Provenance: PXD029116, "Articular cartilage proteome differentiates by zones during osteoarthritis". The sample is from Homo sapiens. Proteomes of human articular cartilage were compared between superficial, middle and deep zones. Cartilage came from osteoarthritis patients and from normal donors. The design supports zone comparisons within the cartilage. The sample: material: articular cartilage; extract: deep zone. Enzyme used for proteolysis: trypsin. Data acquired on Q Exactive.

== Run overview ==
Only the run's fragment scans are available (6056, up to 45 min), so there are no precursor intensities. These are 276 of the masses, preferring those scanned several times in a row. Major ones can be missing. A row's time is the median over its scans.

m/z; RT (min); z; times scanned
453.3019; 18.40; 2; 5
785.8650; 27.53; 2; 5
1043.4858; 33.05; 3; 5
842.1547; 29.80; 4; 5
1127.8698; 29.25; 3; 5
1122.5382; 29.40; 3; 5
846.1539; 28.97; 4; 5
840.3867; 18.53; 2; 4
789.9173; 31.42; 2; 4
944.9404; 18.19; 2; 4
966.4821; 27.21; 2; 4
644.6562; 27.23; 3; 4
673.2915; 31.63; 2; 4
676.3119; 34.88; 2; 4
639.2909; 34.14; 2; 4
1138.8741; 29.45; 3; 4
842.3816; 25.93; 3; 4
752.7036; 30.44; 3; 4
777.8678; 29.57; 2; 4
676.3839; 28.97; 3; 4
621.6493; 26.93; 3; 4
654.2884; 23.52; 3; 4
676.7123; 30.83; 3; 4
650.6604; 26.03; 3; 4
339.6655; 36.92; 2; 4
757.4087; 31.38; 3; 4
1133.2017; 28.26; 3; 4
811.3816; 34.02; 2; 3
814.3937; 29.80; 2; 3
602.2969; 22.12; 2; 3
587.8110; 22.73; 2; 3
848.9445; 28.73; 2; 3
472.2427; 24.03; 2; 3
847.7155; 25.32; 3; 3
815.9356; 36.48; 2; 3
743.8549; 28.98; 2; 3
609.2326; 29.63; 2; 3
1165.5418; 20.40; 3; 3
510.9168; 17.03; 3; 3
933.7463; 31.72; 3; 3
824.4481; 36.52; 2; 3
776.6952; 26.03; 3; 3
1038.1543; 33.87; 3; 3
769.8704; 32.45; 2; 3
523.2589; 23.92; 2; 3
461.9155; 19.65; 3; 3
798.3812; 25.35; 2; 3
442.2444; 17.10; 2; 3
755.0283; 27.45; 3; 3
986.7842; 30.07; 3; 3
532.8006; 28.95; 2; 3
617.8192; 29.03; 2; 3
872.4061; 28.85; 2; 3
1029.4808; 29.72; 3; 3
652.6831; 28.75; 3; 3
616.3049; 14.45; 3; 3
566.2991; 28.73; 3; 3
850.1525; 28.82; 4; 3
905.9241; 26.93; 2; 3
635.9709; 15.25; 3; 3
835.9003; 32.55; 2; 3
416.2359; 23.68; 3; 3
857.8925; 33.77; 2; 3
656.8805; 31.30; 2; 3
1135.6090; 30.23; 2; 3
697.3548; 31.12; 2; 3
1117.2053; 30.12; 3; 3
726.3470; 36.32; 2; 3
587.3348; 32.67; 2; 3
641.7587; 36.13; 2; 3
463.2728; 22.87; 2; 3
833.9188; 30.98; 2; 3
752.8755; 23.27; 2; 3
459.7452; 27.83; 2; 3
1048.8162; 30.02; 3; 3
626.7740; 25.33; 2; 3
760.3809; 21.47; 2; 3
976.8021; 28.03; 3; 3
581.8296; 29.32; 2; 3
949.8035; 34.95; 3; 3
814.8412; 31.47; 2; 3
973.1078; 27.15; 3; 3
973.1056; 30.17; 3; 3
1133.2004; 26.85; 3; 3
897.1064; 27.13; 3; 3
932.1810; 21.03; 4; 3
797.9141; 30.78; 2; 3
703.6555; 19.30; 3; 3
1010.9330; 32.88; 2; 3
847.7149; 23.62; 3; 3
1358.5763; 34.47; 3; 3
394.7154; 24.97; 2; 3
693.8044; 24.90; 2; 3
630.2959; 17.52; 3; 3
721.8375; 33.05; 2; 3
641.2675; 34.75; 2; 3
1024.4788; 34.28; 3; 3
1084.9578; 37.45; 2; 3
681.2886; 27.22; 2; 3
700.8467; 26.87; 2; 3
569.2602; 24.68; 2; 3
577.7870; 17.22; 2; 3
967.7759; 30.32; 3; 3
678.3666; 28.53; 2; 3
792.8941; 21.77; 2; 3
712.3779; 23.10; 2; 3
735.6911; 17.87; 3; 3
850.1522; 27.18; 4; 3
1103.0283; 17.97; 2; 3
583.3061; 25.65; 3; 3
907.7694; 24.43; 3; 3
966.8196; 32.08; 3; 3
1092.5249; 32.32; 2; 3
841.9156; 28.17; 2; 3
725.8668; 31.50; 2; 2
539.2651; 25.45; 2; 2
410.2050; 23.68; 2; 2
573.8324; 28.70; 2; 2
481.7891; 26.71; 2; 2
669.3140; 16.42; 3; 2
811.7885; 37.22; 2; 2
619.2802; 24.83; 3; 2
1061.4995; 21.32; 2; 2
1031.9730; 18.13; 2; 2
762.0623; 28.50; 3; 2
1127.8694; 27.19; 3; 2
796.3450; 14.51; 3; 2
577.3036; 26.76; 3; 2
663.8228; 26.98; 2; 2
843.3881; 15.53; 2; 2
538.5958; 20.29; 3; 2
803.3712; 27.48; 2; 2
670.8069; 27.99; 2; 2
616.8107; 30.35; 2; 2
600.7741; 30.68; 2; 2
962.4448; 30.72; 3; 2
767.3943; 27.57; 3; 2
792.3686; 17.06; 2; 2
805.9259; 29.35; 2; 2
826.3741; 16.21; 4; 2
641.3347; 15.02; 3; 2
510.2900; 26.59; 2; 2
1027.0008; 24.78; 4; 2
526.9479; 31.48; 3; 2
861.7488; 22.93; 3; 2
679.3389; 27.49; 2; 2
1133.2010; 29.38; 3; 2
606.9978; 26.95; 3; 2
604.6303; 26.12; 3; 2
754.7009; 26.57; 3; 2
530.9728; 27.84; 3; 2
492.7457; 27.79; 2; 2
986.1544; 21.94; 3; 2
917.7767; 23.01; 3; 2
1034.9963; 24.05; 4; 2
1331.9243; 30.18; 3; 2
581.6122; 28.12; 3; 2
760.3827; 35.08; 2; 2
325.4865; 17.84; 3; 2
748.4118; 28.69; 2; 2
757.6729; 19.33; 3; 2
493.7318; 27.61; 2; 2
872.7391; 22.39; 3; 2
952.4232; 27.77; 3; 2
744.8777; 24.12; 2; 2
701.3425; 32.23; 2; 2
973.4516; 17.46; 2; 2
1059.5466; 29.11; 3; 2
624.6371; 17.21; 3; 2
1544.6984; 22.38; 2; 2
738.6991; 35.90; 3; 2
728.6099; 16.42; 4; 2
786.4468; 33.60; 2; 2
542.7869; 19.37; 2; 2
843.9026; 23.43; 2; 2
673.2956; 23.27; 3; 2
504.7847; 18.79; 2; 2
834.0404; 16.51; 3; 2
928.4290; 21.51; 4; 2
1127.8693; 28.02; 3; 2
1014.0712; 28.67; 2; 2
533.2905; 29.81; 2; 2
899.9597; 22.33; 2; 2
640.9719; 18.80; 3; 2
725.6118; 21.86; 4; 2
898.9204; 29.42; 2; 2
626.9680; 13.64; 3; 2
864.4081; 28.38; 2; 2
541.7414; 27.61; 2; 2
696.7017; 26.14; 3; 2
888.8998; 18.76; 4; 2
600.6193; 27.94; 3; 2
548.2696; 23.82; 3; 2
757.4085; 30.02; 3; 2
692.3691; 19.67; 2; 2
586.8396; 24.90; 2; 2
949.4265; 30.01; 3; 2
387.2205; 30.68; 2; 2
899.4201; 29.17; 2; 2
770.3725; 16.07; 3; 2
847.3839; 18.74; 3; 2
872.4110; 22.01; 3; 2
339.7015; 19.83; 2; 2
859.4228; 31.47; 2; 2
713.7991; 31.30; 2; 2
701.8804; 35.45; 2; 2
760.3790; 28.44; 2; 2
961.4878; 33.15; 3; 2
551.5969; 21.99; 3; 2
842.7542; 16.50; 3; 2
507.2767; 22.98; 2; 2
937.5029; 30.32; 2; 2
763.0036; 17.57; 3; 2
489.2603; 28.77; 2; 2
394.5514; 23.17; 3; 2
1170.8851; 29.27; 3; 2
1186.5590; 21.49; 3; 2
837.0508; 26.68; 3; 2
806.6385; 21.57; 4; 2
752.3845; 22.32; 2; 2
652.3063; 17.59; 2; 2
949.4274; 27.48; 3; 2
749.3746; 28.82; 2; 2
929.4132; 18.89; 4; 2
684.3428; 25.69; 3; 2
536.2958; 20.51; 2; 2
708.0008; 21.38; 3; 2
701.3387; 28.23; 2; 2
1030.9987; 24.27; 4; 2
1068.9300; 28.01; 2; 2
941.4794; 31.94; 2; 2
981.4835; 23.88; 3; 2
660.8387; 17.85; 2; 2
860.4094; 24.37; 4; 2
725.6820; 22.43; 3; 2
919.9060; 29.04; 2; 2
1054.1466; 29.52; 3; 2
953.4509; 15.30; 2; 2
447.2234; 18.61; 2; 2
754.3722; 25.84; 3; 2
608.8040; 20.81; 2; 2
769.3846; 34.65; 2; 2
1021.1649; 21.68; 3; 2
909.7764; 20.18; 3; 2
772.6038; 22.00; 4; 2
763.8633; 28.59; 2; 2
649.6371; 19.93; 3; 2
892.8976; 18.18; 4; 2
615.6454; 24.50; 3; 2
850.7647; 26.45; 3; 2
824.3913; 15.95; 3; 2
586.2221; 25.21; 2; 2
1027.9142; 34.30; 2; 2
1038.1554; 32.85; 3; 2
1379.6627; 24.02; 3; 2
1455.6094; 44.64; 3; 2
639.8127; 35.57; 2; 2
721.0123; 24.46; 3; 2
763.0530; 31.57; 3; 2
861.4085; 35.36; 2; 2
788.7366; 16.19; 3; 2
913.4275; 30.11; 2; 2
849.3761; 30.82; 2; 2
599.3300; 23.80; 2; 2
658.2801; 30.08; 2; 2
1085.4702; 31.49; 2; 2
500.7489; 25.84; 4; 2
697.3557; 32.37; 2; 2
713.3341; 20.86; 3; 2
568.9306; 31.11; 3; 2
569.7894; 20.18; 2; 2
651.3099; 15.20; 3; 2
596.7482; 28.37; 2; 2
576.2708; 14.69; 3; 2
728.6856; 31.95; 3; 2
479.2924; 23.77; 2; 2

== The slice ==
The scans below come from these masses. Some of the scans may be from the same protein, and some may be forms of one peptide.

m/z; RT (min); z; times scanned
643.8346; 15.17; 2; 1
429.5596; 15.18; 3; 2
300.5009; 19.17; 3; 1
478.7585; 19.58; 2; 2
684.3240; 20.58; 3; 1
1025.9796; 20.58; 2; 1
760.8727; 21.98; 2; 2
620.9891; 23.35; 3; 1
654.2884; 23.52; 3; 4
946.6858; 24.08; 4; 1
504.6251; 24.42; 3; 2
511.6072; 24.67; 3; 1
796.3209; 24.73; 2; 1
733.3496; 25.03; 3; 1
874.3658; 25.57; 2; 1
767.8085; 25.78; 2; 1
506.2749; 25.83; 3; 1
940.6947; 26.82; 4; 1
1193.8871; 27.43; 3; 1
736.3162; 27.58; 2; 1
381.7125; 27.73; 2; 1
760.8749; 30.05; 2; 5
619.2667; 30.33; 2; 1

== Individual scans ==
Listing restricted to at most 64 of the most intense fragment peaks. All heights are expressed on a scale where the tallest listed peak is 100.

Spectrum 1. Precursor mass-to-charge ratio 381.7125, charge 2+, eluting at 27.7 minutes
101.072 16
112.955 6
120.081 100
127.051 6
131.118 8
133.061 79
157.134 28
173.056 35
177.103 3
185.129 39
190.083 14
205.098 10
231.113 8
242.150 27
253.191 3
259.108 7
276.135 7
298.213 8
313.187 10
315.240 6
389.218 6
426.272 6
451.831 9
Top candidate: LAIQFGN (near certain)
Annotation:
101.072 16 imm(Q)
112.955 6 ?
120.081 100 imm(F)
127.051 6 ?
131.118 8 ?
133.061 79 y1
157.134 28 a2
173.056 35 y2-NH3
177.103 3 int. FG-CO
185.129 39 b2
190.083 14 y2
205.098 10 int. FG
231.113 8 ?
242.150 27 int. IQ
253.191 3 ?
259.108 7 ?
276.135 7 int. QF
298.213 8 b3
313.187 10 int. AIQ
315.240 6 ?
389.218 6 int. IQF
426.272 6 b4
451.831 9 ?

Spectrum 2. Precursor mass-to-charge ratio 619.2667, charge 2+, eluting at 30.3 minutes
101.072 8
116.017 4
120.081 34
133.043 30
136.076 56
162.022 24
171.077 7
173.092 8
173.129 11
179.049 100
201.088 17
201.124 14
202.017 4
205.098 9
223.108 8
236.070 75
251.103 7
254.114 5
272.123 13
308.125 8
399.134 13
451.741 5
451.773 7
Top candidate: EAALSYGFYGC[Carbamidomethyl] (near certain)
Annotation:
101.072 8 ?
116.017 4 ?
120.081 34 imm(F)
133.043 30 imm(C(cam))
136.076 56 imm(Y)
162.022 24 ?
171.077 7 ?
173.092 8 a2
173.129 11 int. LS-CO
179.049 100 y1
201.088 17 b2
201.124 14 int. LS
202.017 4 ?
205.098 9 int. GF
223.108 8 int. SY-CO
236.070 75 y2
251.103 7 int. SY
254.114 5 b3-H2O
272.123 13 b3
308.125 8 int. SYG
399.134 13 y3
451.741 5 ?
451.773 7 ?

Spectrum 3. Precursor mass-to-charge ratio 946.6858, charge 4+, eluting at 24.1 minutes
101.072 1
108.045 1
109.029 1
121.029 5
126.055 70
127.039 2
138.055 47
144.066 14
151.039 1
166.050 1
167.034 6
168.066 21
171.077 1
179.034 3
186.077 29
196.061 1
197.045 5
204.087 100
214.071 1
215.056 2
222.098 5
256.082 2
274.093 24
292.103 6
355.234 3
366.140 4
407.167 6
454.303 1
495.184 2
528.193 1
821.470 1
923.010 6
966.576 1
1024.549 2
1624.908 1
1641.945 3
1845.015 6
Top candidate: LLQVVYLHSNNITK with an N-glycan of about 2142 Da, composition not settled (very likely)
Annotation:
101.072 1 imm(Q)
108.045 1 ?
109.029 1 ?
121.029 5 ?
126.055 70 ?
127.039 2 ?
138.055 47 HexNAc fragment oxonium
144.066 14 HexNAc fragment oxonium
151.039 1 ?
166.050 1 ?
167.034 6 ?
168.066 21 HexNAc-2H2O oxonium
171.077 1 ?
179.034 3 ?
186.077 29 HexNAc-H2O oxonium
196.061 1 ?
197.045 5 ?
204.087 100 HexNAc oxonium
214.071 1 ?
215.056 2 ?
222.098 5 ?
256.082 2 ?
274.093 24 NeuAc-H2O oxonium
292.103 6 NeuAc oxonium
355.234 3 b3
366.140 4 HexHexNAc oxonium
407.167 6 ?
454.303 1 b4
495.184 2 ?
528.193 1 Hex2HexNAc oxonium
821.470 1 Y0^2+
923.010 6 Y1^2+
966.576 1 b8
1024.549 2 Y2^2+
1624.908 1 ?
1641.945 3 Y0
1845.015 6 Y1

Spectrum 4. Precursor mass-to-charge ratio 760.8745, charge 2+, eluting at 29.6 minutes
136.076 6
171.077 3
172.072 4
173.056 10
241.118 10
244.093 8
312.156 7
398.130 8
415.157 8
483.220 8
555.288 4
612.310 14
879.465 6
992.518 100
Top candidate: none found

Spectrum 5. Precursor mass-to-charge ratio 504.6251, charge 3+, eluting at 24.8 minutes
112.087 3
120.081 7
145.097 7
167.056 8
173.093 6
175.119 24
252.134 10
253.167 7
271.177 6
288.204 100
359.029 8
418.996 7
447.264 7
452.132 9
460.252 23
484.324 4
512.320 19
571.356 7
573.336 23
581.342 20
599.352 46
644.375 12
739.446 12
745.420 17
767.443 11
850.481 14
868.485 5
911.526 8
Top candidate: RLLESPATALGDIR (near certain)
Annotation:
112.087 3 imm(R-NH3)
120.081 7 ?
145.097 7 int. AT-CO
167.056 8 ?
173.093 6 int. AT
175.119 24 y1
252.134 10 ?
253.167 7 b2-NH3
271.177 6 y2-NH3
288.204 100 y2
359.029 8 ?
418.996 7 ?
447.264 7 ?
452.132 9 ?
460.252 23 y4
484.324 4 a4
512.320 19 b4
571.356 7 a5
573.336 23 y5
581.342 20 b5-H2O
599.352 46 b5
644.375 12 y6
739.446 12 a7
745.420 17 y7
767.443 11 b7
850.481 14 b8-H2O
868.485 5 b8
911.526 8 ?

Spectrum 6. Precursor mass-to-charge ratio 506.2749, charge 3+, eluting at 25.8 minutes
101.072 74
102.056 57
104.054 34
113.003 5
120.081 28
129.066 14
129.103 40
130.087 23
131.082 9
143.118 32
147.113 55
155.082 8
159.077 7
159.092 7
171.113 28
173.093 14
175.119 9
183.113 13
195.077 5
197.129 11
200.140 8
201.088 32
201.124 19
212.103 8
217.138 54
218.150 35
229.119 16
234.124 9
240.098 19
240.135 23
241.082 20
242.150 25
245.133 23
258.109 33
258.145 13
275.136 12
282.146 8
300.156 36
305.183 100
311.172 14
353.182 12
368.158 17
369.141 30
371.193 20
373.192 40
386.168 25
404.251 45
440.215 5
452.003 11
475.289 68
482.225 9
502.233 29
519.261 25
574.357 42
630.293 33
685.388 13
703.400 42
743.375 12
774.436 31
Top candidate: MLQEQLAEVAVSAK (near certain)
Annotation:
101.072 74 imm(Q)
102.056 57 imm(E)
104.054 34 imm(M)
113.003 5 ?
120.081 28 ?
129.066 14 ?
129.103 40 y1-H2O
130.087 23 y1-NH3
131.082 9 int. SA-CO
143.118 32 int. VA-CO
147.113 55 y1
155.082 8 ?
159.077 7 int. SA
159.092 7 ?
171.113 28 int. VA
173.093 14 int. AE-CO
175.119 9 ?
183.113 13 ?
195.077 5 ?
197.129 11 ?
200.140 8 y2-H2O
201.088 32 int. AE
201.124 19 y2-NH3
212.103 8 ?
217.138 54 a2
218.150 35 y2
229.119 16 int. EV
234.124 9 ?
240.098 19 int. QE-H2O
240.135 23 int. AVS-H2O
241.082 20 ?
242.150 25 int. LQ
245.133 23 b2
258.109 33 int. QE
258.145 13 int. AVS
275.136 12 ?
282.146 8 int. AEV-H2O
300.156 36 int. AEV
305.183 100 y3
311.172 14 ?
353.182 12 int. LQE-H2O
368.158 17 int. QEQ-H2O
369.141 30 ?
371.193 20 int. LQE
373.192 40 b3
386.168 25 int. QEQ
404.251 45 y4
440.215 5 ?
452.003 11 ?
475.289 68 y5
482.225 9 ?
502.233 29 b4
519.261 25 ?
574.357 42 y6
630.293 33 b5
685.388 13 y7-H2O
703.400 42 y7
743.375 12 b6
774.436 31 y8

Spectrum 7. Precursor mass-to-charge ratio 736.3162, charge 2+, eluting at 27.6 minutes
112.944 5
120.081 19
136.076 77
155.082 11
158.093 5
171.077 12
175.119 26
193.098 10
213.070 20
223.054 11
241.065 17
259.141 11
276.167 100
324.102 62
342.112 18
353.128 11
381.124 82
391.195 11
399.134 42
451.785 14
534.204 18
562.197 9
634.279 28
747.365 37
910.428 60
Top candidate: C[Pyro-carbamidomethyl]PTGYYLNEDTR (likely)
Annotation:
112.944 5 ?
120.081 19 ?
136.076 77 imm(Y)
155.082 11 ?
158.093 5 y1-NH3
171.077 12 ?
175.119 26 y1
193.098 10 ?
213.070 20 a2
223.054 11 b2-H2O
241.065 17 b2
259.141 11 y2-NH3
276.167 100 y2
324.102 62 b3-H2O
342.112 18 b3
353.128 11 ?
381.124 82 b4-H2O
391.195 11 y3
399.134 42 b4
451.785 14 ?
534.204 18 a5
562.197 9 b5
634.279 28 y5
747.365 37 y6
910.428 60 y7

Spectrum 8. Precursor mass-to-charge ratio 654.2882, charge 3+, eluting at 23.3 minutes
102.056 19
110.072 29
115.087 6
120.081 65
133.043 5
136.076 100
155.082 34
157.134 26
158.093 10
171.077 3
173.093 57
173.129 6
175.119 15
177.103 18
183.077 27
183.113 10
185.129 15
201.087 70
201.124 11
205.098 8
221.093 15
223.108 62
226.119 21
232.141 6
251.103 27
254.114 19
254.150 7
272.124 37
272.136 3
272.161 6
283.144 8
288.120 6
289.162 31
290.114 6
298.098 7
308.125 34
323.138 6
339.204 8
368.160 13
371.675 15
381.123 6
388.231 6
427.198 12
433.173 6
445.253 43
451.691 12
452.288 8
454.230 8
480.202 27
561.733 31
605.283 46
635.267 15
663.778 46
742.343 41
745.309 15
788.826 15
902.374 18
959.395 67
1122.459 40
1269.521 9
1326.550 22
Compared with scan 2, this peptide measures about 723.32 Da heavier. Recurring here: that scan's b2 and b3. Shifted by that mass: scan 2's y1 to 902.374 (y8 here), y2 to 959.395 (y9 here), y3 to 1122.459 (y10 here).
Top candidate: EAALSYGFYGC[Carbamidomethyl]HC[Carbamidomethyl]GVGGR (near certain)
Annotation:
102.056 19 a1
110.072 29 imm(H)
115.087 6 ?
120.081 65 imm(F)
133.043 5 imm(C(cam))
136.076 100 imm(Y)
155.082 34 ?
157.134 26 int. AL-CO
158.093 10 y1-NH3
171.077 3 ?
173.093 57 a2
173.129 6 int. LS-CO
175.119 15 y1
177.103 18 int. GF-CO
183.077 27 b2-H2O
183.113 10 int. LS-H2O
185.129 15 int. AL
201.087 70 b2
201.124 11 int. LS
205.098 8 int. GF
221.093 15 int. YG
223.108 62 int. SY-CO
226.119 21 ?
232.141 6 y2
251.103 27 int. SY
254.114 19 b3-H2O
254.150 7 int. ALS-H2O
272.124 37 b3
272.136 3 y3-NH3
272.161 6 int. ALS
283.144 8 ?
288.120 6 ?
289.162 31 y3
290.114 6 int. SYG-H2O
298.098 7 int. C[Carbamidomethyl]H
308.125 34 int. SYG
323.138 6 ?
339.204 8 ?
368.160 13 int. YGF
371.675 15 y7^2+
381.123 6 int. YGC[Carbamidomethyl]
388.231 6 y4
427.198 12 ?
433.173 6 ?
445.253 43 y5
451.691 12 y8^2+
452.288 8 ?
454.230 8 b5-H2O
480.202 27 y9^2+
561.733 31 y10^2+
605.283 46 y6
635.267 15 y11^2+
663.778 46 y12^2+
742.343 41 y7
745.309 15 y13^2+
788.826 15 y14^2+
902.374 18 y8
959.395 67 y9
1122.459 40 y10
1269.521 9 y11
1326.550 22 y12

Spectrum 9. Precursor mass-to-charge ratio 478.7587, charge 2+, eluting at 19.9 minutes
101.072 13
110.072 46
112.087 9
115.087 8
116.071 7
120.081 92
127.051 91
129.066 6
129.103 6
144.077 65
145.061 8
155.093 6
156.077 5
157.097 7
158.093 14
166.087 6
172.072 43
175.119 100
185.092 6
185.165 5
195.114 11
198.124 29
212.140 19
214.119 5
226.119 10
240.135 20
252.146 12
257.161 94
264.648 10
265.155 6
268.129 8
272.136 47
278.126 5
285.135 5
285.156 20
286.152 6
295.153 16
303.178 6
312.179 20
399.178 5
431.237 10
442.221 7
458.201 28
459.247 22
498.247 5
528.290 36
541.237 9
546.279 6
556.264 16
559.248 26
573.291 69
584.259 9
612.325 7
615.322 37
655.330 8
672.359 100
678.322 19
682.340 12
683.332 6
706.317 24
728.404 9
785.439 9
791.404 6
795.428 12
Top candidate: GNLVNFHR (near certain)
Annotation:
101.072 13 ?
110.072 46 imm(H)
112.087 9 imm(R-NH3)
115.087 8 ?
116.071 7 ?
120.081 92 imm(F)
127.051 91 ?
129.066 6 ?
129.103 6 ?
144.077 65 a2
145.061 8 ?
155.093 6 ?
156.077 5 ?
157.097 7 ?
158.093 14 y1-NH3
166.087 6 ?
172.072 43 b2
175.119 100 y1
185.092 6 ?
185.165 5 ?
195.114 11 ?
198.124 29 ?
212.140 19 ?
214.119 5 int. VN
226.119 10 ?
240.135 20 ?
252.146 12 ?
257.161 94 a3
264.648 10 ?
265.155 6 ?
268.129 8 b3-NH3
272.136 47 ?
278.126 5 ?
285.135 5 int. FH
285.156 20 b3
286.152 6 ?
295.153 16 y2-NH3
303.178 6 ?
312.179 20 y2
399.178 5 int. NFH
431.237 10 ?
442.221 7 y3-NH3
458.201 28 ?
459.247 22 y3
498.247 5 int. VNFH
528.290 36 ?
541.237 9 ?
546.279 6 ?
556.264 16 y4-NH3
559.248 26 ?
573.291 69 y4
584.259 9 ?
612.325 7 ?
615.322 37 ?
655.330 8 y5-NH3
672.359 100 y5
678.322 19 ?
682.340 12 ?
683.332 6 ?
706.317 24 ?
728.404 9 ?
785.439 9 y6
791.404 6 ?
795.428 12 ?

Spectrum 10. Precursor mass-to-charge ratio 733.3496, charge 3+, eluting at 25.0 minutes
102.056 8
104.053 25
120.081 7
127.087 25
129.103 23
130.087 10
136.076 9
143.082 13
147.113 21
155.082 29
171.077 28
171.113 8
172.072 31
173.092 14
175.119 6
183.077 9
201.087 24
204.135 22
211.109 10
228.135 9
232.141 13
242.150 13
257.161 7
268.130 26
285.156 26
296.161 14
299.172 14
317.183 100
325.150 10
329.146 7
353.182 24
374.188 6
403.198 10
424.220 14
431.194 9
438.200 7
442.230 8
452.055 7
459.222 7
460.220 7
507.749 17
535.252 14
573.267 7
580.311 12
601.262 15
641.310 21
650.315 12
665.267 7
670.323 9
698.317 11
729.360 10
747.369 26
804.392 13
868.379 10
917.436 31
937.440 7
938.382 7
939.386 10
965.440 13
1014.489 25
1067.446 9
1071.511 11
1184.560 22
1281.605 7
Top candidate: EALGAVGMMGPP[Oxidation]GPP[Oxidation]GPP[Oxidation]GYP[Oxidation]GK (likely)
Annotation:
102.056 8 a1
104.053 25 imm(M)
120.081 7 ?
127.087 25 int. GP-CO
129.103 23 y1-H2O
130.087 10 y1-NH3
136.076 9 imm(Y)
143.082 13 int. P[Oxidation]G-CO
147.113 21 y1
155.082 29 int. GP
171.077 28 int. P[Oxidation]G
171.113 8 int. LG
172.072 31 ?
173.092 14 a2
175.119 6 ?
183.077 9 b2-H2O
201.087 24 b2
204.135 22 y2
211.109 10 int. PP[Oxidation]
228.135 9 int. GAV
232.141 13 ?
242.150 13 int. ALG
257.161 7 ?
268.130 26 int. GPP[Oxidation]
285.156 26 int. GAVG
296.161 14 b3-H2O
299.172 14 y3-H2O
317.183 100 y3
325.150 10 int. GPP[Oxidation]G
329.146 7 ?
353.182 24 b4-H2O
374.188 6 y7^2+
403.198 10 ?
424.220 14 b5-H2O
431.194 9 int. PP[Oxidation]GY
438.200 7 int. P[Oxidation]GPP[Oxidation]G
442.230 8 b5
452.055 7 ?
459.222 7 y9^2+
460.220 7 ?
507.749 17 y10^2+
535.252 14 int. PP[Oxidation]GPP[Oxidation]G
573.267 7 ?
580.311 12 b7-H2O
601.262 15 int. P[Oxidation]GPP[Oxidation]GY
641.310 21 y13^2+
650.315 12 y6
665.267 7 ?
670.323 9 ?
698.317 11 ?
729.360 10 b8
747.369 26 y7
804.392 13 y8
868.379 10 ?
917.436 31 ?
937.440 7 ?
938.382 7 ?
939.386 10 ?
965.440 13 ?
1014.489 25 ?
1067.446 9 ?
1071.511 11 y11
1184.560 22 ?
1281.605 7 b14

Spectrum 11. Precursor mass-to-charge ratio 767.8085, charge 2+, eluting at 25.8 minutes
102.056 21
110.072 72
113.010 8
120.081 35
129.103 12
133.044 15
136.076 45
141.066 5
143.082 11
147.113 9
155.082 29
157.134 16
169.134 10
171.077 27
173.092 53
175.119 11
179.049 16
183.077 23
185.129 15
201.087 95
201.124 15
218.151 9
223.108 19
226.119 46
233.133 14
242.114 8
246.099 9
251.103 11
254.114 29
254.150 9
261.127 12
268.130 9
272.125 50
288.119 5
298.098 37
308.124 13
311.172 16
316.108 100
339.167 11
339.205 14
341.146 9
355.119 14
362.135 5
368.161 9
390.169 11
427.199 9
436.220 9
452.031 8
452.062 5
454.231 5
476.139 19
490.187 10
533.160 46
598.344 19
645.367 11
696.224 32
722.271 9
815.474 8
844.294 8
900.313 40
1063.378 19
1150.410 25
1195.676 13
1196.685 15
Compared with scan 2, the neutral mass is about 297.08 Da heavier. Shared peaks include scan 2's b2, b3 and y1. Moved by the same mass: scan 2's y2 to 533.160 (y4 here), y3 to 696.224 (y5 here).
Top candidate: EAALSYGFYGC[Carbamidomethyl]HC[Carbamidomethyl] (near certain)
Annotation:
102.056 21 a1
110.072 72 imm(H)
113.010 8 ?
120.081 35 imm(F)
129.103 12 ?
133.044 15 imm(C(cam))
136.076 45 imm(Y)
141.066 5 ?
143.082 11 int. AA
147.113 9 ?
155.082 29 ?
157.134 16 int. AL-CO
169.134 10 ?
171.077 27 ?
173.092 53 a2
175.119 11 ?
179.049 16 y1
183.077 23 b2-H2O
185.129 15 int. AL
201.087 95 b2
201.124 15 int. LS
218.151 9 ?
223.108 19 int. SY-CO
226.119 46 ?
233.133 14 ?
242.114 8 ?
246.099 9 ?
251.103 11 int. SY
254.114 29 b3-H2O
254.150 9 ?
261.127 12 ?
268.130 9 ?
272.125 50 b3
288.119 5 ?
298.098 37 y2-H2O
308.124 13 int. SYG
311.172 16 ?
316.108 100 y2
339.167 11 ?
339.205 14 ?
341.146 9 ?
355.119 14 int. GC[Carbamidomethyl]H
362.135 5 ?
368.161 9 int. YGF
390.169 11 ?
427.199 9 ?
436.220 9 ?
452.031 8 ?
452.062 5 ?
454.231 5 b5-H2O
476.139 19 y3
490.187 10 ?
533.160 46 y4
598.344 19 ?
645.367 11 ?
696.224 32 y5
722.271 9 ?
815.474 8 ?
844.294 8 ?
900.313 40 y7
1063.378 19 y8
1150.410 25 y9
1195.676 13 ?
1196.685 15 ?

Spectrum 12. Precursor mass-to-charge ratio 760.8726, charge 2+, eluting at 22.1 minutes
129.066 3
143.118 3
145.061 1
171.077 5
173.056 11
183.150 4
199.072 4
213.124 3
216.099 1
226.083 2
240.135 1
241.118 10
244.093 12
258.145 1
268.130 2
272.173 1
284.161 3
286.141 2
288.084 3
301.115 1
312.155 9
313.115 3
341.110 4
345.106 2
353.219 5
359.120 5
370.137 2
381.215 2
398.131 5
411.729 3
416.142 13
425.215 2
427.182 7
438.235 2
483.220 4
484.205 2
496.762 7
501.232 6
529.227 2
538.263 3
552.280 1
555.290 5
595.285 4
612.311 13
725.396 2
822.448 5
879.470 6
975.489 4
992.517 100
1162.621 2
Top candidate: no peptide assigned

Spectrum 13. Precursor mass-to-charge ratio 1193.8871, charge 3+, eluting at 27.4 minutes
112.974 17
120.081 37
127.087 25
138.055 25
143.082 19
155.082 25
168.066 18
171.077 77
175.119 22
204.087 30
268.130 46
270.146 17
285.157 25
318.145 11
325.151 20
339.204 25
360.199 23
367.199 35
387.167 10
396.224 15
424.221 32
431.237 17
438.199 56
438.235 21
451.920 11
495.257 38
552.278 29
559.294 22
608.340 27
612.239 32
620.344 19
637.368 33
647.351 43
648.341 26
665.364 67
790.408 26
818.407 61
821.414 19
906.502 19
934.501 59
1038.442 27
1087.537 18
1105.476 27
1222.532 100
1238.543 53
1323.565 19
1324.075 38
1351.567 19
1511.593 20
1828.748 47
Top candidate: GPP[Oxidation]GVAGIP[Oxidation]GVP[Oxidation]GP[Oxidation]P[Oxidation]GPPGLP[Oxidation]GFC[Carbamidomethyl]EPASC[Carbamidomethyl]TM[Oxidation]QAGQR (long shot); or GP[Oxidation]PGVAGIP[Oxidation]GVP[Oxidation]GPP[Oxidation]GPP[Oxidation]GLP[Oxidation]GFC[Carbamidomethyl]EPASC[Carbamidomethyl]TM[Oxidation]QAGQR (long shot); or GP[Oxidation]PGVAGIP[Oxidation]GVP[Oxidation]GP[Oxidation]P[Oxidation]GPPGLP[Oxidation]GFC[Carbamidomethyl]EP[Oxidation]ASC[Carbamidomethyl]TMQAGQR (long shot)
Annotation, taking the likeliest candidate:
112.974 17 ?
120.081 37 imm(F)
127.087 25 a2
138.055 25 ?
143.082 19 int. P[Oxidation]G-CO
155.082 25 b2
168.066 18 ?
171.077 77 int. P[Oxidation]G
175.119 22 y1
204.087 30 ?
268.130 46 b3
270.146 17 int. P[Oxidation]GV
285.157 25 int. GVAG
318.145 11 int. P[Oxidation]GF
325.151 20 b4
339.204 25 ?
360.199 23 y3
367.199 35 int. PP[Oxidation]GV
387.167 10 ?
396.224 15 a5
424.221 32 b5
431.237 17 y4
438.199 56 ?
438.235 21 int. PP[Oxidation]GVA
451.920 11 ?
495.257 38 b6
552.278 29 b7
559.294 22 y5
608.340 27 ?
612.239 32 ?
620.344 19 ?
637.368 33 a8
647.351 43 b8-H2O
648.341 26 ?
665.364 67 b8
790.408 26 ?
818.407 61 ?
821.414 19 ?
906.502 19 a11
934.501 59 b11
1038.442 27 ?
1087.537 18 ?
1105.476 27 ?
1222.532 100 y11
1238.543 53 y23^2+
1323.565 19 y25^2+
1324.075 38 y25^2+ M+1
1351.567 19 y12
1511.593 20 y13
1828.748 47 y16

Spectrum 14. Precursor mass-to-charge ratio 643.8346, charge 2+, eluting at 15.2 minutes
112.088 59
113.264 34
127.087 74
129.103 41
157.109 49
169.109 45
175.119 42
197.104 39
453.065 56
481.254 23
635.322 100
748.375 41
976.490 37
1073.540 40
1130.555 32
Top candidate: RGPP[Oxidation]GPP[Oxidation]GPP[Oxidation]GPR (toss-up)
Annotation:
112.088 59 imm(R-NH3)
113.264 34 ?
127.087 74 ?
129.103 41 ?
157.109 49 y1-H2O
169.109 45 ?
175.119 42 y1
197.104 39 b2-NH3
453.065 56 ?
481.254 23 b5
635.322 100 parent-NH3^2+
748.375 41 b8
976.490 37 y10
1073.540 40 y11
1130.555 32 y12

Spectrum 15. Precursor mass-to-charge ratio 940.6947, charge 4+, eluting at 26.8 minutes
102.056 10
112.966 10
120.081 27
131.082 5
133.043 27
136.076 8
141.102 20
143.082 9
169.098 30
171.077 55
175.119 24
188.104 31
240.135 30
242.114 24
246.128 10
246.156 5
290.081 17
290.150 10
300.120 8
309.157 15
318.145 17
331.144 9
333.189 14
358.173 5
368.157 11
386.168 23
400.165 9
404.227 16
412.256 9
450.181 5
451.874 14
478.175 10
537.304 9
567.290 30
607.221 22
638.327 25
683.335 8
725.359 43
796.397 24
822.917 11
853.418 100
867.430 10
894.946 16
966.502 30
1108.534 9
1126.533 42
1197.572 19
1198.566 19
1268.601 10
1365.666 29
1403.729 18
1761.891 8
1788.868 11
Top candidate: GSP[Oxidation]GAP[Oxidation]GEAGRP[Oxidation]GLP[Oxidation]GPVGLP[Oxidation]GFC[Carbamidomethyl]EPAAC[Carbamidomethyl]LGASAYASAR (long shot)
Annotation:
102.056 10 imm(E)
112.966 10 ?
120.081 27 imm(F)
131.082 5 ?
133.043 27 imm(C(cam))
136.076 8 imm(Y)
141.102 20 int. PA-CO
143.082 9 int. AA
169.098 30 int. PA
171.077 55 int. P[Oxidation]G
175.119 24 y1
188.104 31 ?
240.135 30 int. PAA
242.114 24 int. P[Oxidation]GA
246.128 10 ?
246.156 5 y2
290.081 17 int. C[Carbamidomethyl]E
290.150 10 ?
300.120 8 int. P[Oxidation]GE
309.157 15 ?
318.145 17 int. P[Oxidation]GF
331.144 9 int. C[Carbamidomethyl]LG
333.189 14 y3
358.173 5 a5
368.157 11 b5-H2O
386.168 23 b5
400.165 9 int. PAAC[Carbamidomethyl]
404.227 16 y4
412.256 9 ?
450.181 5 ?
451.874 14 ?
478.175 10 int. P[Oxidation]GFC[Carbamidomethyl]
537.304 9 int. P[Oxidation]GPVGL
567.290 30 y5
607.221 22 int. P[Oxidation]GFC[Carbamidomethyl]E
638.327 25 y6
683.335 8 ?
725.359 43 y7
796.397 24 y8
822.917 11 ?
853.418 100 y9
867.430 10 ?
894.946 16 b20^2+
966.502 30 y10
1108.534 9 ?
1126.533 42 y11
1197.572 19 y12
1198.566 19 y12 M+1
1268.601 10 y13
1365.666 29 ?
1403.729 18 ?
1761.891 8 ?
1788.868 11 ?

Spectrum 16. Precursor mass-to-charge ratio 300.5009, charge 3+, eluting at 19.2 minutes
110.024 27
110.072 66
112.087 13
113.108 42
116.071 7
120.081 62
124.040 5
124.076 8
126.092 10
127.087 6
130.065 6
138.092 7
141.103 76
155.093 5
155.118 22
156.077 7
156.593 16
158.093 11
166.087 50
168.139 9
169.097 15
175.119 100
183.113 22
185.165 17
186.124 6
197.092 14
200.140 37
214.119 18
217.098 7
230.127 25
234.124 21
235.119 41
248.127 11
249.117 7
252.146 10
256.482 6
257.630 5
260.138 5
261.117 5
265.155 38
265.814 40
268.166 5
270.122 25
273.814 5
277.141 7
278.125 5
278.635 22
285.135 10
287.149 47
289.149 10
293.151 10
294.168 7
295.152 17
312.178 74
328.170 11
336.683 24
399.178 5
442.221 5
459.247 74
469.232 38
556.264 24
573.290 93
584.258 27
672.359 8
Relative to scan 9, this peptide measures about 57.02 Da lighter. The peaks in common include that scan's y1, y2, y3, y4 and y5.
Top candidate: NLVNFHR (near certain)
Annotation:
110.024 27 ?
110.072 66 imm(H)
112.087 13 imm(R-NH3)
113.108 42 ?
116.071 7 ?
120.081 62 imm(F)
124.040 5 ?
124.076 8 ?
126.092 10 ?
127.087 6 ?
130.065 6 ?
138.092 7 ?
141.103 76 ?
155.093 5 ?
155.118 22 ?
156.077 7 ?
156.593 16 y2^2+
158.093 11 y1-NH3
166.087 50 ?
168.139 9 ?
169.097 15 ?
175.119 100 y1
183.113 22 ?
185.165 17 ?
186.124 6 int. VN-CO
197.092 14 ?
200.140 37 a2
214.119 18 int. VN
217.098 7 ?
230.127 25 y3^2+
234.124 21 ?
235.119 41 ?
248.127 11 ?
249.117 7 ?
252.146 10 ?
256.482 6 ?
257.630 5 ?
260.138 5 ?
261.117 5 ?
265.155 38 ?
265.814 40 ?
268.166 5 ?
270.122 25 ?
273.814 5 ?
277.141 7 ?
278.125 5 ?
278.635 22 y4-NH3^2+
285.135 10 int. FH
287.149 47 y4^2+
289.149 10 ?
293.151 10 ?
294.168 7 y2-H2O
295.152 17 y2-NH3
312.178 74 y2
328.170 11 y5-NH3^2+
336.683 24 y5^2+
399.178 5 int. NFH
442.221 5 y3-NH3
459.247 74 y3
469.232 38 ?
556.264 24 y4-NH3
573.290 93 y4
584.258 27 ?
672.359 8 y5

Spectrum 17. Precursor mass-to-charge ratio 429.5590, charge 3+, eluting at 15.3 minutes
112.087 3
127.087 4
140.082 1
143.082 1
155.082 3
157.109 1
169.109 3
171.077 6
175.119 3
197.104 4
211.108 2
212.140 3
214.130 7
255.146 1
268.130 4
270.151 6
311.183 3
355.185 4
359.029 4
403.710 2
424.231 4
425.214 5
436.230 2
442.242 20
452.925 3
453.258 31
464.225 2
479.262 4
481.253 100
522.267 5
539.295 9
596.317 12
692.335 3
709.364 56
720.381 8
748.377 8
Top candidate: RGPP[Oxidation]GPP[Oxidation]GPP[Oxidation]GPR (likely)
Annotation:
112.087 3 imm(R-NH3)
127.087 4 int. GP-CO
140.082 1 ?
143.082 1 int. P[Oxidation]G-CO
155.082 3 int. GP
157.109 1 y1-H2O
169.109 3 ?
171.077 6 int. P[Oxidation]G
175.119 3 y1
197.104 4 b2-NH3
211.108 2 int. PP[Oxidation]
212.140 3 ?
214.130 7 b2
255.146 1 y2-NH3
268.130 4 int. GPP[Oxidation]
270.151 6 y5^2+
311.183 3 b3
355.185 4 y7^2+
359.029 4 ?
403.710 2 y8^2+
424.231 4 b4
425.214 5 y4-NH3
436.230 2 ?
442.242 20 y4
452.925 3 ?
453.258 31 a5
464.225 2 b5-NH3
479.262 4 ?
481.253 100 b5
522.267 5 y5-NH3
539.295 9 y5
596.317 12 y6
692.335 3 y7-NH3
709.364 56 y7
720.381 8 a8
748.377 8 b8

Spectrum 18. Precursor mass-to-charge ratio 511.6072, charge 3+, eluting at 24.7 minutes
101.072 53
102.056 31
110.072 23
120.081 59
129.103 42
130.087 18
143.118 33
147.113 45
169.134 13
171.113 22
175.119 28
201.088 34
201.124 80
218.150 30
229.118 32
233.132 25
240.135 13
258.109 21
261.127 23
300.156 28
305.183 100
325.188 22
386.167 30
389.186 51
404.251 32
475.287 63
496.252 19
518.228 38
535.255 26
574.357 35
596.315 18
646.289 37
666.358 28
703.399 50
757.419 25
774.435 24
Against scan 6, this peptide measures about 16.00 Da heavier. The peaks in common include that scan's y1, y2, y3, y4, y5, y6, y7 and y8. Moved by the same mass: that scan's b2 to 261.127, b3 to 389.186, b4 to 518.228, b5 to 646.289.
Top candidate: M[Oxidation]LQEQLAEVAVSAK (near certain)
Annotation:
101.072 53 imm(Q)
102.056 31 imm(E)
110.072 23 ?
120.081 59 ?
129.103 42 y1-H2O
130.087 18 y1-NH3
143.118 33 int. VA-CO
147.113 45 y1
169.134 13 ?
171.113 22 int. VA
175.119 28 ?
201.088 34 int. AE
201.124 80 y2-NH3
218.150 30 y2
229.118 32 int. EV
233.132 25 a2
240.135 13 ?
258.109 21 int. QE
261.127 23 b2
300.156 28 int. AEV
305.183 100 y3
325.188 22 b3-CH4SO
386.167 30 int. QEQ
389.186 51 b3
404.251 32 y4
475.287 63 y5
496.252 19 ?
518.228 38 b4
535.255 26 ?
574.357 35 y6
596.315 18 ?
646.289 37 b5
666.358 28 ?
703.399 50 y7
757.419 25 ?
774.435 24 y8

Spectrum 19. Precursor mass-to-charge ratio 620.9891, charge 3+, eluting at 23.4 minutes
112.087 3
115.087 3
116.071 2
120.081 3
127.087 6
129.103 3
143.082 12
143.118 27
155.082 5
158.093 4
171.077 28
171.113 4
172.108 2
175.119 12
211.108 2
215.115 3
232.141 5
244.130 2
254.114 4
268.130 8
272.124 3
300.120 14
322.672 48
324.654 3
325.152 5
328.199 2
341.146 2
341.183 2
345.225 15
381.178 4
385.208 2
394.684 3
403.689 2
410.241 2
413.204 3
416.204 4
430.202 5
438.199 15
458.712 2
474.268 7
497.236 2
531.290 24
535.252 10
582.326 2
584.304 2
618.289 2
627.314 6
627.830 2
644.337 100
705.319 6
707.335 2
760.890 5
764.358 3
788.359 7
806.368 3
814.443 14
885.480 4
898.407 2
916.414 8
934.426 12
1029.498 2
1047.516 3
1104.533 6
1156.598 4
Top candidate: GIP[Oxidation]GPP[Oxidation]GPP[Oxidation]GTAGLP[Oxidation]GELGR (likely)
Annotation:
112.087 3 imm(R-NH3)
115.087 3 ?
116.071 2 ?
120.081 3 ?
127.087 6 int. GP-CO
129.103 3 ?
143.082 12 int. P[Oxidation]G-CO
143.118 27 a2
155.082 5 int. GP
158.093 4 y1-NH3
171.077 28 int. P[Oxidation]G
171.113 4 b2
172.108 2 ?
175.119 12 y1
211.108 2 int. PP[Oxidation]
215.115 3 y2-NH3
232.141 5 y2
244.130 2 ?
254.114 4 int. P[Oxidation]GT-H2O
268.130 8 int. P[Oxidation]GP
272.124 3 int. P[Oxidation]GT
300.120 14 int. P[Oxidation]GE
322.672 48 y6^2+
324.654 3 ?
325.152 5 int. GPP[Oxidation]G
328.199 2 y3-NH3
341.146 2 ?
341.183 2 b4
345.225 15 y3
381.178 4 int. P[Oxidation]GPP[Oxidation]
385.208 2 ?
394.684 3 ?
403.689 2 ?
410.241 2 ?
413.204 3 int. LP[Oxidation]GE
416.204 4 ?
430.202 5 ?
438.199 15 int. P[Oxidation]GPP[Oxidation]G
458.712 2 ?
474.268 7 y4
497.236 2 int. PP[Oxidation]GTAG
531.290 24 y5
535.252 10 int. P[Oxidation]GPP[Oxidation]GP
582.326 2 ?
584.304 2 ?
618.289 2 ?
627.314 6 y6-NH3
627.830 2 ?
644.337 100 y6
705.319 6 ?
707.335 2 ?
760.890 5 y16^2+
764.358 3 ?
788.359 7 ?
806.368 3 ?
814.443 14 y8
885.480 4 y9
898.407 2 ?
916.414 8 ?
934.426 12 ?
1029.498 2 b12-H2O
1047.516 3 b12
1104.533 6 b13
1156.598 4 y12

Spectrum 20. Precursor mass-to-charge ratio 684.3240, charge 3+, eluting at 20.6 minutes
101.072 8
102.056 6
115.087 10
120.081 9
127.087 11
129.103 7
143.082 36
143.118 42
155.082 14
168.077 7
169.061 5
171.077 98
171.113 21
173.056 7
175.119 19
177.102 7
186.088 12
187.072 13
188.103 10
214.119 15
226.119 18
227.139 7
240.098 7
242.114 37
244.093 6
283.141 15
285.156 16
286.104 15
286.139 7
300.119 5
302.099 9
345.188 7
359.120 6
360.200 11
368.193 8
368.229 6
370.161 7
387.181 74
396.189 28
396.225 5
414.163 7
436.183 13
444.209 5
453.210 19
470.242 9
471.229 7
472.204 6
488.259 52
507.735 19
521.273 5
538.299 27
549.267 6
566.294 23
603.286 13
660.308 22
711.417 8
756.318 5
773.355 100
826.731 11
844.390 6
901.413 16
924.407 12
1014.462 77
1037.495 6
Top candidate: GLDGEP[Oxidation]GPQGLP[Oxidation]GAP[Oxidation]GDQGQR (likely)
Annotation:
101.072 8 imm(Q)
102.056 6 imm(E)
115.087 10 ?
120.081 9 ?
127.087 11 int. GP-CO
129.103 7 ?
143.082 36 int. P[Oxidation]G-CO
143.118 42 a2
155.082 14 int. GP
168.077 7 ?
169.061 5 int. GE-H2O
171.077 98 int. P[Oxidation]G
171.113 21 b2
173.056 7 int. DG
175.119 19 y1
177.102 7 ?
186.088 12 int. QG
187.072 13 int. GE
188.103 10 ?
214.119 15 ?
226.119 18 int. PQ
227.139 7 int. LP[Oxidation]
240.098 7 ?
242.114 37 int. P[Oxidation]GA
244.093 6 int. DQ
283.141 15 int. GPQ
285.156 16 ?
286.104 15 int. P[Oxidation]GD
286.139 7 b3
300.119 5 int. GEP[Oxidation]
302.099 9 int. DGE
345.188 7 ?
359.120 6 ?
360.200 11 y3
368.193 8 ?
368.229 6 ?
370.161 7 ?
387.181 74 y7^2+
396.189 28 int. P[Oxidation]GPQ
396.225 5 int. PQGL
414.163 7 int. P[Oxidation]GDQ
436.183 13 ?
444.209 5 a5
453.210 19 int. P[Oxidation]GPQG
470.242 9 ?
471.229 7 y4-NH3
472.204 6 b5
488.259 52 y4
507.735 19 y10^2+
521.273 5 ?
538.299 27 ?
549.267 6 ?
566.294 23 int. P[Oxidation]GPQGL
603.286 13 y5
660.308 22 y6
711.417 8 ?
756.318 5 ?
773.355 100 y7
826.731 11 ?
844.390 6 y8
901.413 16 y9
924.407 12 b10
1014.462 77 y10
1037.495 6 b11

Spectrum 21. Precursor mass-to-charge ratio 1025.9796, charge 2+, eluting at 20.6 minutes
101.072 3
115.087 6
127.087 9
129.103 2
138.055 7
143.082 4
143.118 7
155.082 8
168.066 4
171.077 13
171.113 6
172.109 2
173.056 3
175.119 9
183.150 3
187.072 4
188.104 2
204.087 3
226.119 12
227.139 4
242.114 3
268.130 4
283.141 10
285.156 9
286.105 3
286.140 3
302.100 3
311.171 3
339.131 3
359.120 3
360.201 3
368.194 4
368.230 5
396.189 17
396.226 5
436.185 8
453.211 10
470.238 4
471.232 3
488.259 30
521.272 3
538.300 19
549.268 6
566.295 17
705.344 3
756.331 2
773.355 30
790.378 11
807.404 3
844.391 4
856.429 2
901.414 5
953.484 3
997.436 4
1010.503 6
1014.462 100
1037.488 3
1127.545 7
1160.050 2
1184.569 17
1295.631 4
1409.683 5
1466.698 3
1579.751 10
Top candidate: GLDGEP[Oxidation]GPQGLP[Oxidation]GAP[Oxidation]GDQGQR (likely)
Annotation:
101.072 3 imm(Q)
115.087 6 ?
127.087 9 int. GP-CO
129.103 2 ?
138.055 7 ?
143.082 4 int. P[Oxidation]G-CO
143.118 7 a2
155.082 8 int. GP
168.066 4 ?
171.077 13 int. P[Oxidation]G
171.113 6 b2
172.109 2 ?
173.056 3 int. DG
175.119 9 y1
183.150 3 ?
187.072 4 int. GE
188.104 2 ?
204.087 3 ?
226.119 12 int. PQ
227.139 4 int. LP[Oxidation]
242.114 3 int. P[Oxidation]GA
268.130 4 b3-H2O
283.141 10 int. GPQ
285.156 9 ?
286.105 3 int. P[Oxidation]GD
286.140 3 b3
302.100 3 int. DGE
311.171 3 ?
339.131 3 ?
359.120 3 ?
360.201 3 y3
368.194 4 ?
368.230 5 ?
396.189 17 int. P[Oxidation]GPQ
396.226 5 int. PQGL
436.185 8 ?
453.211 10 int. P[Oxidation]GPQG
470.238 4 ?
471.232 3 y4-NH3
488.259 30 y4
521.272 3 ?
538.300 19 ?
549.268 6 ?
566.295 17 int. P[Oxidation]GPQGL
705.344 3 y14^2+
756.331 2 y7-NH3
773.355 30 y7
790.378 11 y16^2+
807.404 3 ?
844.391 4 y8
856.429 2 ?
901.414 5 y9
953.484 3 ?
997.436 4 y10-NH3
1010.503 6 ?
1014.462 100 y10
1037.488 3 b11
1127.545 7 y11
1160.050 2 ?
1184.569 17 y12
1295.631 4 ?
1409.683 5 y14
1466.698 3 y15
1579.751 10 y16

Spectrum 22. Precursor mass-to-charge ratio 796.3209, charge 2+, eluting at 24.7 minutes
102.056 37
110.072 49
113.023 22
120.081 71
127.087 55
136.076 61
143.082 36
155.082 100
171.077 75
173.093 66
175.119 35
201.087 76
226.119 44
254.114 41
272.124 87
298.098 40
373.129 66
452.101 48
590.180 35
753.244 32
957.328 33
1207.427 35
Compared with scan 11, this peptide measures about 57.02 Da heavier. The peaks in common include that scan's b2 and b3. Moved by the same mass: that scan's y2 to 373.129 (y3 here), y4 to 590.180 (y5 here), y5 to 753.244 (y6 here), y7 to 957.328 (y8 here), y9 to 1207.427 (y10 here).
Top candidate: EAALSYGFYGC[Carbamidomethyl]HC[Carbamidomethyl]G (near certain)
Annotation:
102.056 37 a1
110.072 49 imm(H)
113.023 22 ?
120.081 71 imm(F)
127.087 55 ?
136.076 61 imm(Y)
143.082 36 int. AA
155.082 100 ?
171.077 75 ?
173.093 66 a2
175.119 35 ?
201.087 76 b2
226.119 44 ?
254.114 41 b3-H2O
272.124 87 b3
298.098 40 int. C[Carbamidomethyl]H
373.129 66 y3
452.101 48 ?
590.180 35 y5
753.244 32 y6
957.328 33 y8
1207.427 35 y10

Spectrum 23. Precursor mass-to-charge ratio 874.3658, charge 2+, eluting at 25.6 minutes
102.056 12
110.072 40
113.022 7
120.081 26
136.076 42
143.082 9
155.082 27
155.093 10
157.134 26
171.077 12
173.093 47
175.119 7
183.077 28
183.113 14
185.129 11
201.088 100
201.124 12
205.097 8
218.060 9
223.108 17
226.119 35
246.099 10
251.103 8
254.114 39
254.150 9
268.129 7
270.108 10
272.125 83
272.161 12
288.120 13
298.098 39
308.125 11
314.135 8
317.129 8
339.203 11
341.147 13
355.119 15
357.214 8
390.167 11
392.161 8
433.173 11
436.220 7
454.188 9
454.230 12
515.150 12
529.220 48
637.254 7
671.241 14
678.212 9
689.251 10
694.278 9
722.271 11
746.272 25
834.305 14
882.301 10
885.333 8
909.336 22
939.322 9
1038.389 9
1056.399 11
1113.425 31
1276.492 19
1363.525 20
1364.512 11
Compared with scan 22, this peptide measures about 156.09 Da heavier. Recurring here: that scan's b2 and b3. Moved by the same mass: scan 22's y3 to 529.220 (y5 here), y5 to 746.272 (y7 here), y6 to 909.336 (y8 here), y8 to 1113.425 (y10 here), y10 to 1363.525 (y12 here).
Top candidate: EAALSYGFYGC[Carbamidomethyl]HC[Carbamidomethyl]GVG (near certain)
Annotation:
102.056 12 a1
110.072 40 imm(H)
113.022 7 ?
120.081 26 imm(F)
136.076 42 imm(Y)
143.082 9 int. AA
155.082 27 ?
155.093 10 ?
157.134 26 int. AL-CO
171.077 12 ?
173.093 47 a2
175.119 7 ?
183.077 28 b2-H2O
183.113 14 int. LS-H2O
185.129 11 int. AL
201.088 100 b2
201.124 12 int. LS
205.097 8 int. GF
218.060 9 int. GC[Carbamidomethyl]
223.108 17 int. SY-CO
226.119 35 ?
246.099 10 ?
251.103 8 int. SY
254.114 39 b3-H2O
254.150 9 int. ALS-H2O
268.129 7 ?
270.108 10 ?
272.125 83 b3
272.161 12 int. ALS
288.120 13 ?
298.098 39 int. C[Carbamidomethyl]H
308.125 11 int. SYG
314.135 8 ?
317.129 8 int. C[Carbamidomethyl]GV
339.203 11 ?
341.147 13 ?
355.119 15 int. GC[Carbamidomethyl]H
357.214 8 ?
390.167 11 ?
392.161 8 y4
433.173 11 ?
436.220 7 ?
454.188 9 int. HC[Carbamidomethyl]GV
454.230 12 b5-H2O
515.150 12 int. GC[Carbamidomethyl]HC[Carbamidomethyl]
529.220 48 y5
637.254 7 ?
671.241 14 ?
678.212 9 ?
689.251 10 y6
694.278 9 ?
722.271 11 ?
746.272 25 y7
834.305 14 ?
882.301 10 ?
885.333 8 ?
909.336 22 y8
939.322 9 ?
1038.389 9 ?
1056.399 11 y9
1113.425 31 y10
1276.492 19 y11
1363.525 20 y12
1364.512 11 ?

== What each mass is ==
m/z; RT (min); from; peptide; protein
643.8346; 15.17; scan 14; RGPP[Oxidation]GPP[Oxidation]GPP[Oxidation]GPR (uncertain); COL9A1 (or a close relative), if the peptide is right
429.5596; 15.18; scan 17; RGPP[Oxidation]GPP[Oxidation]GPP[Oxidation]GPR (uncertain); COL9A1 (or a close relative), if the peptide is right
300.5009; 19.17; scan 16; NLVNFHR; PLA2G2A
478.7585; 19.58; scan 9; GNLVNFHR; PLA2G2A
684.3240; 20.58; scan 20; GLDGEP[Oxidation]GPQGLP[Oxidation]GAP[Oxidation]GDQGQR (uncertain); COL9A1, if the peptide is right
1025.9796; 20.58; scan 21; GLDGEP[Oxidation]GPQGLP[Oxidation]GAP[Oxidation]GDQGQR (uncertain); COL9A1, if the peptide is right
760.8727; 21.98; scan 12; not assigned; -
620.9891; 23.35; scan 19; GIP[Oxidation]GPP[Oxidation]GPP[Oxidation]GTAGLP[Oxidation]GELGR (uncertain); COL9A1, if the peptide is right
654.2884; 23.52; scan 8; EAALSYGFYGC[Carbamidomethyl]HC[Carbamidomethyl]GVGGR; PLA2G2A
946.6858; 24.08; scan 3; LLQVVYLHSNNITK carrying about 2142 Da of N-glycan of unsettled composition; BGN
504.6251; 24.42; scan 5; RLLESPATALGDIR; CILP2
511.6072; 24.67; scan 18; M[Oxidation]LQEQLAEVAVSAK; COL9A2
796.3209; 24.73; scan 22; EAALSYGFYGC[Carbamidomethyl]HC[Carbamidomethyl]G; PLA2G2A
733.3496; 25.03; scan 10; EALGAVGMMGPP[Oxidation]GPP[Oxidation]GPP[Oxidation]GYP[Oxidation]GK (uncertain); COL9A2, if the peptide is right
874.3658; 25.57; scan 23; EAALSYGFYGC[Carbamidomethyl]HC[Carbamidomethyl]GVG; PLA2G2A
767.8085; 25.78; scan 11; EAALSYGFYGC[Carbamidomethyl]HC[Carbamidomethyl]; PLA2G2A
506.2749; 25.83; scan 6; MLQEQLAEVAVSAK; COL9A2
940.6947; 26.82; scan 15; GSP[Oxidation]GAP[Oxidation]GEAGRP[Oxidation]GLP[Oxidation]GPVGLP[Oxidation]GFC[Carbamidomethyl]EPAAC[Carbamidomethyl]LGASAYASAR (only a guess); COL9A2, if the peptide is right
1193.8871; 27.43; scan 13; GPP[Oxidation]GVAGIP[Oxidation]GVP[Oxidation]GP[Oxidation]P[Oxidation]GPPGLP[Oxidation]GFC[Carbamidomethyl]EPASC[Carbamidomethyl]TM[Oxidation]QAGQR (only a guess); COL9A1, if the peptide is right
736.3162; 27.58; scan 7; C[Pyro-carbamidomethyl]PTGYYLNEDTR (uncertain); FBN1, if the peptide is right
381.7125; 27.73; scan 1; LAIQFGN; BGN
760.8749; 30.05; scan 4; not assigned; -
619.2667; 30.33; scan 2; EAALSYGFYGC[Carbamidomethyl]; PLA2G2A

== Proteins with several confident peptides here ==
- Scans 1 and 3: 2 peptides of Biglycan (BGN, P21810). These scans cover residues 301-314 and 359-365 of its 368 residues.
- Scans 2, 8, 9, 11, 16, 22 and 23: 7 peptides of Phospholipase A2, membrane associated (PLA2G2A, P14555). These scans cover residues 20-27 and 36-53 of its 144 residues.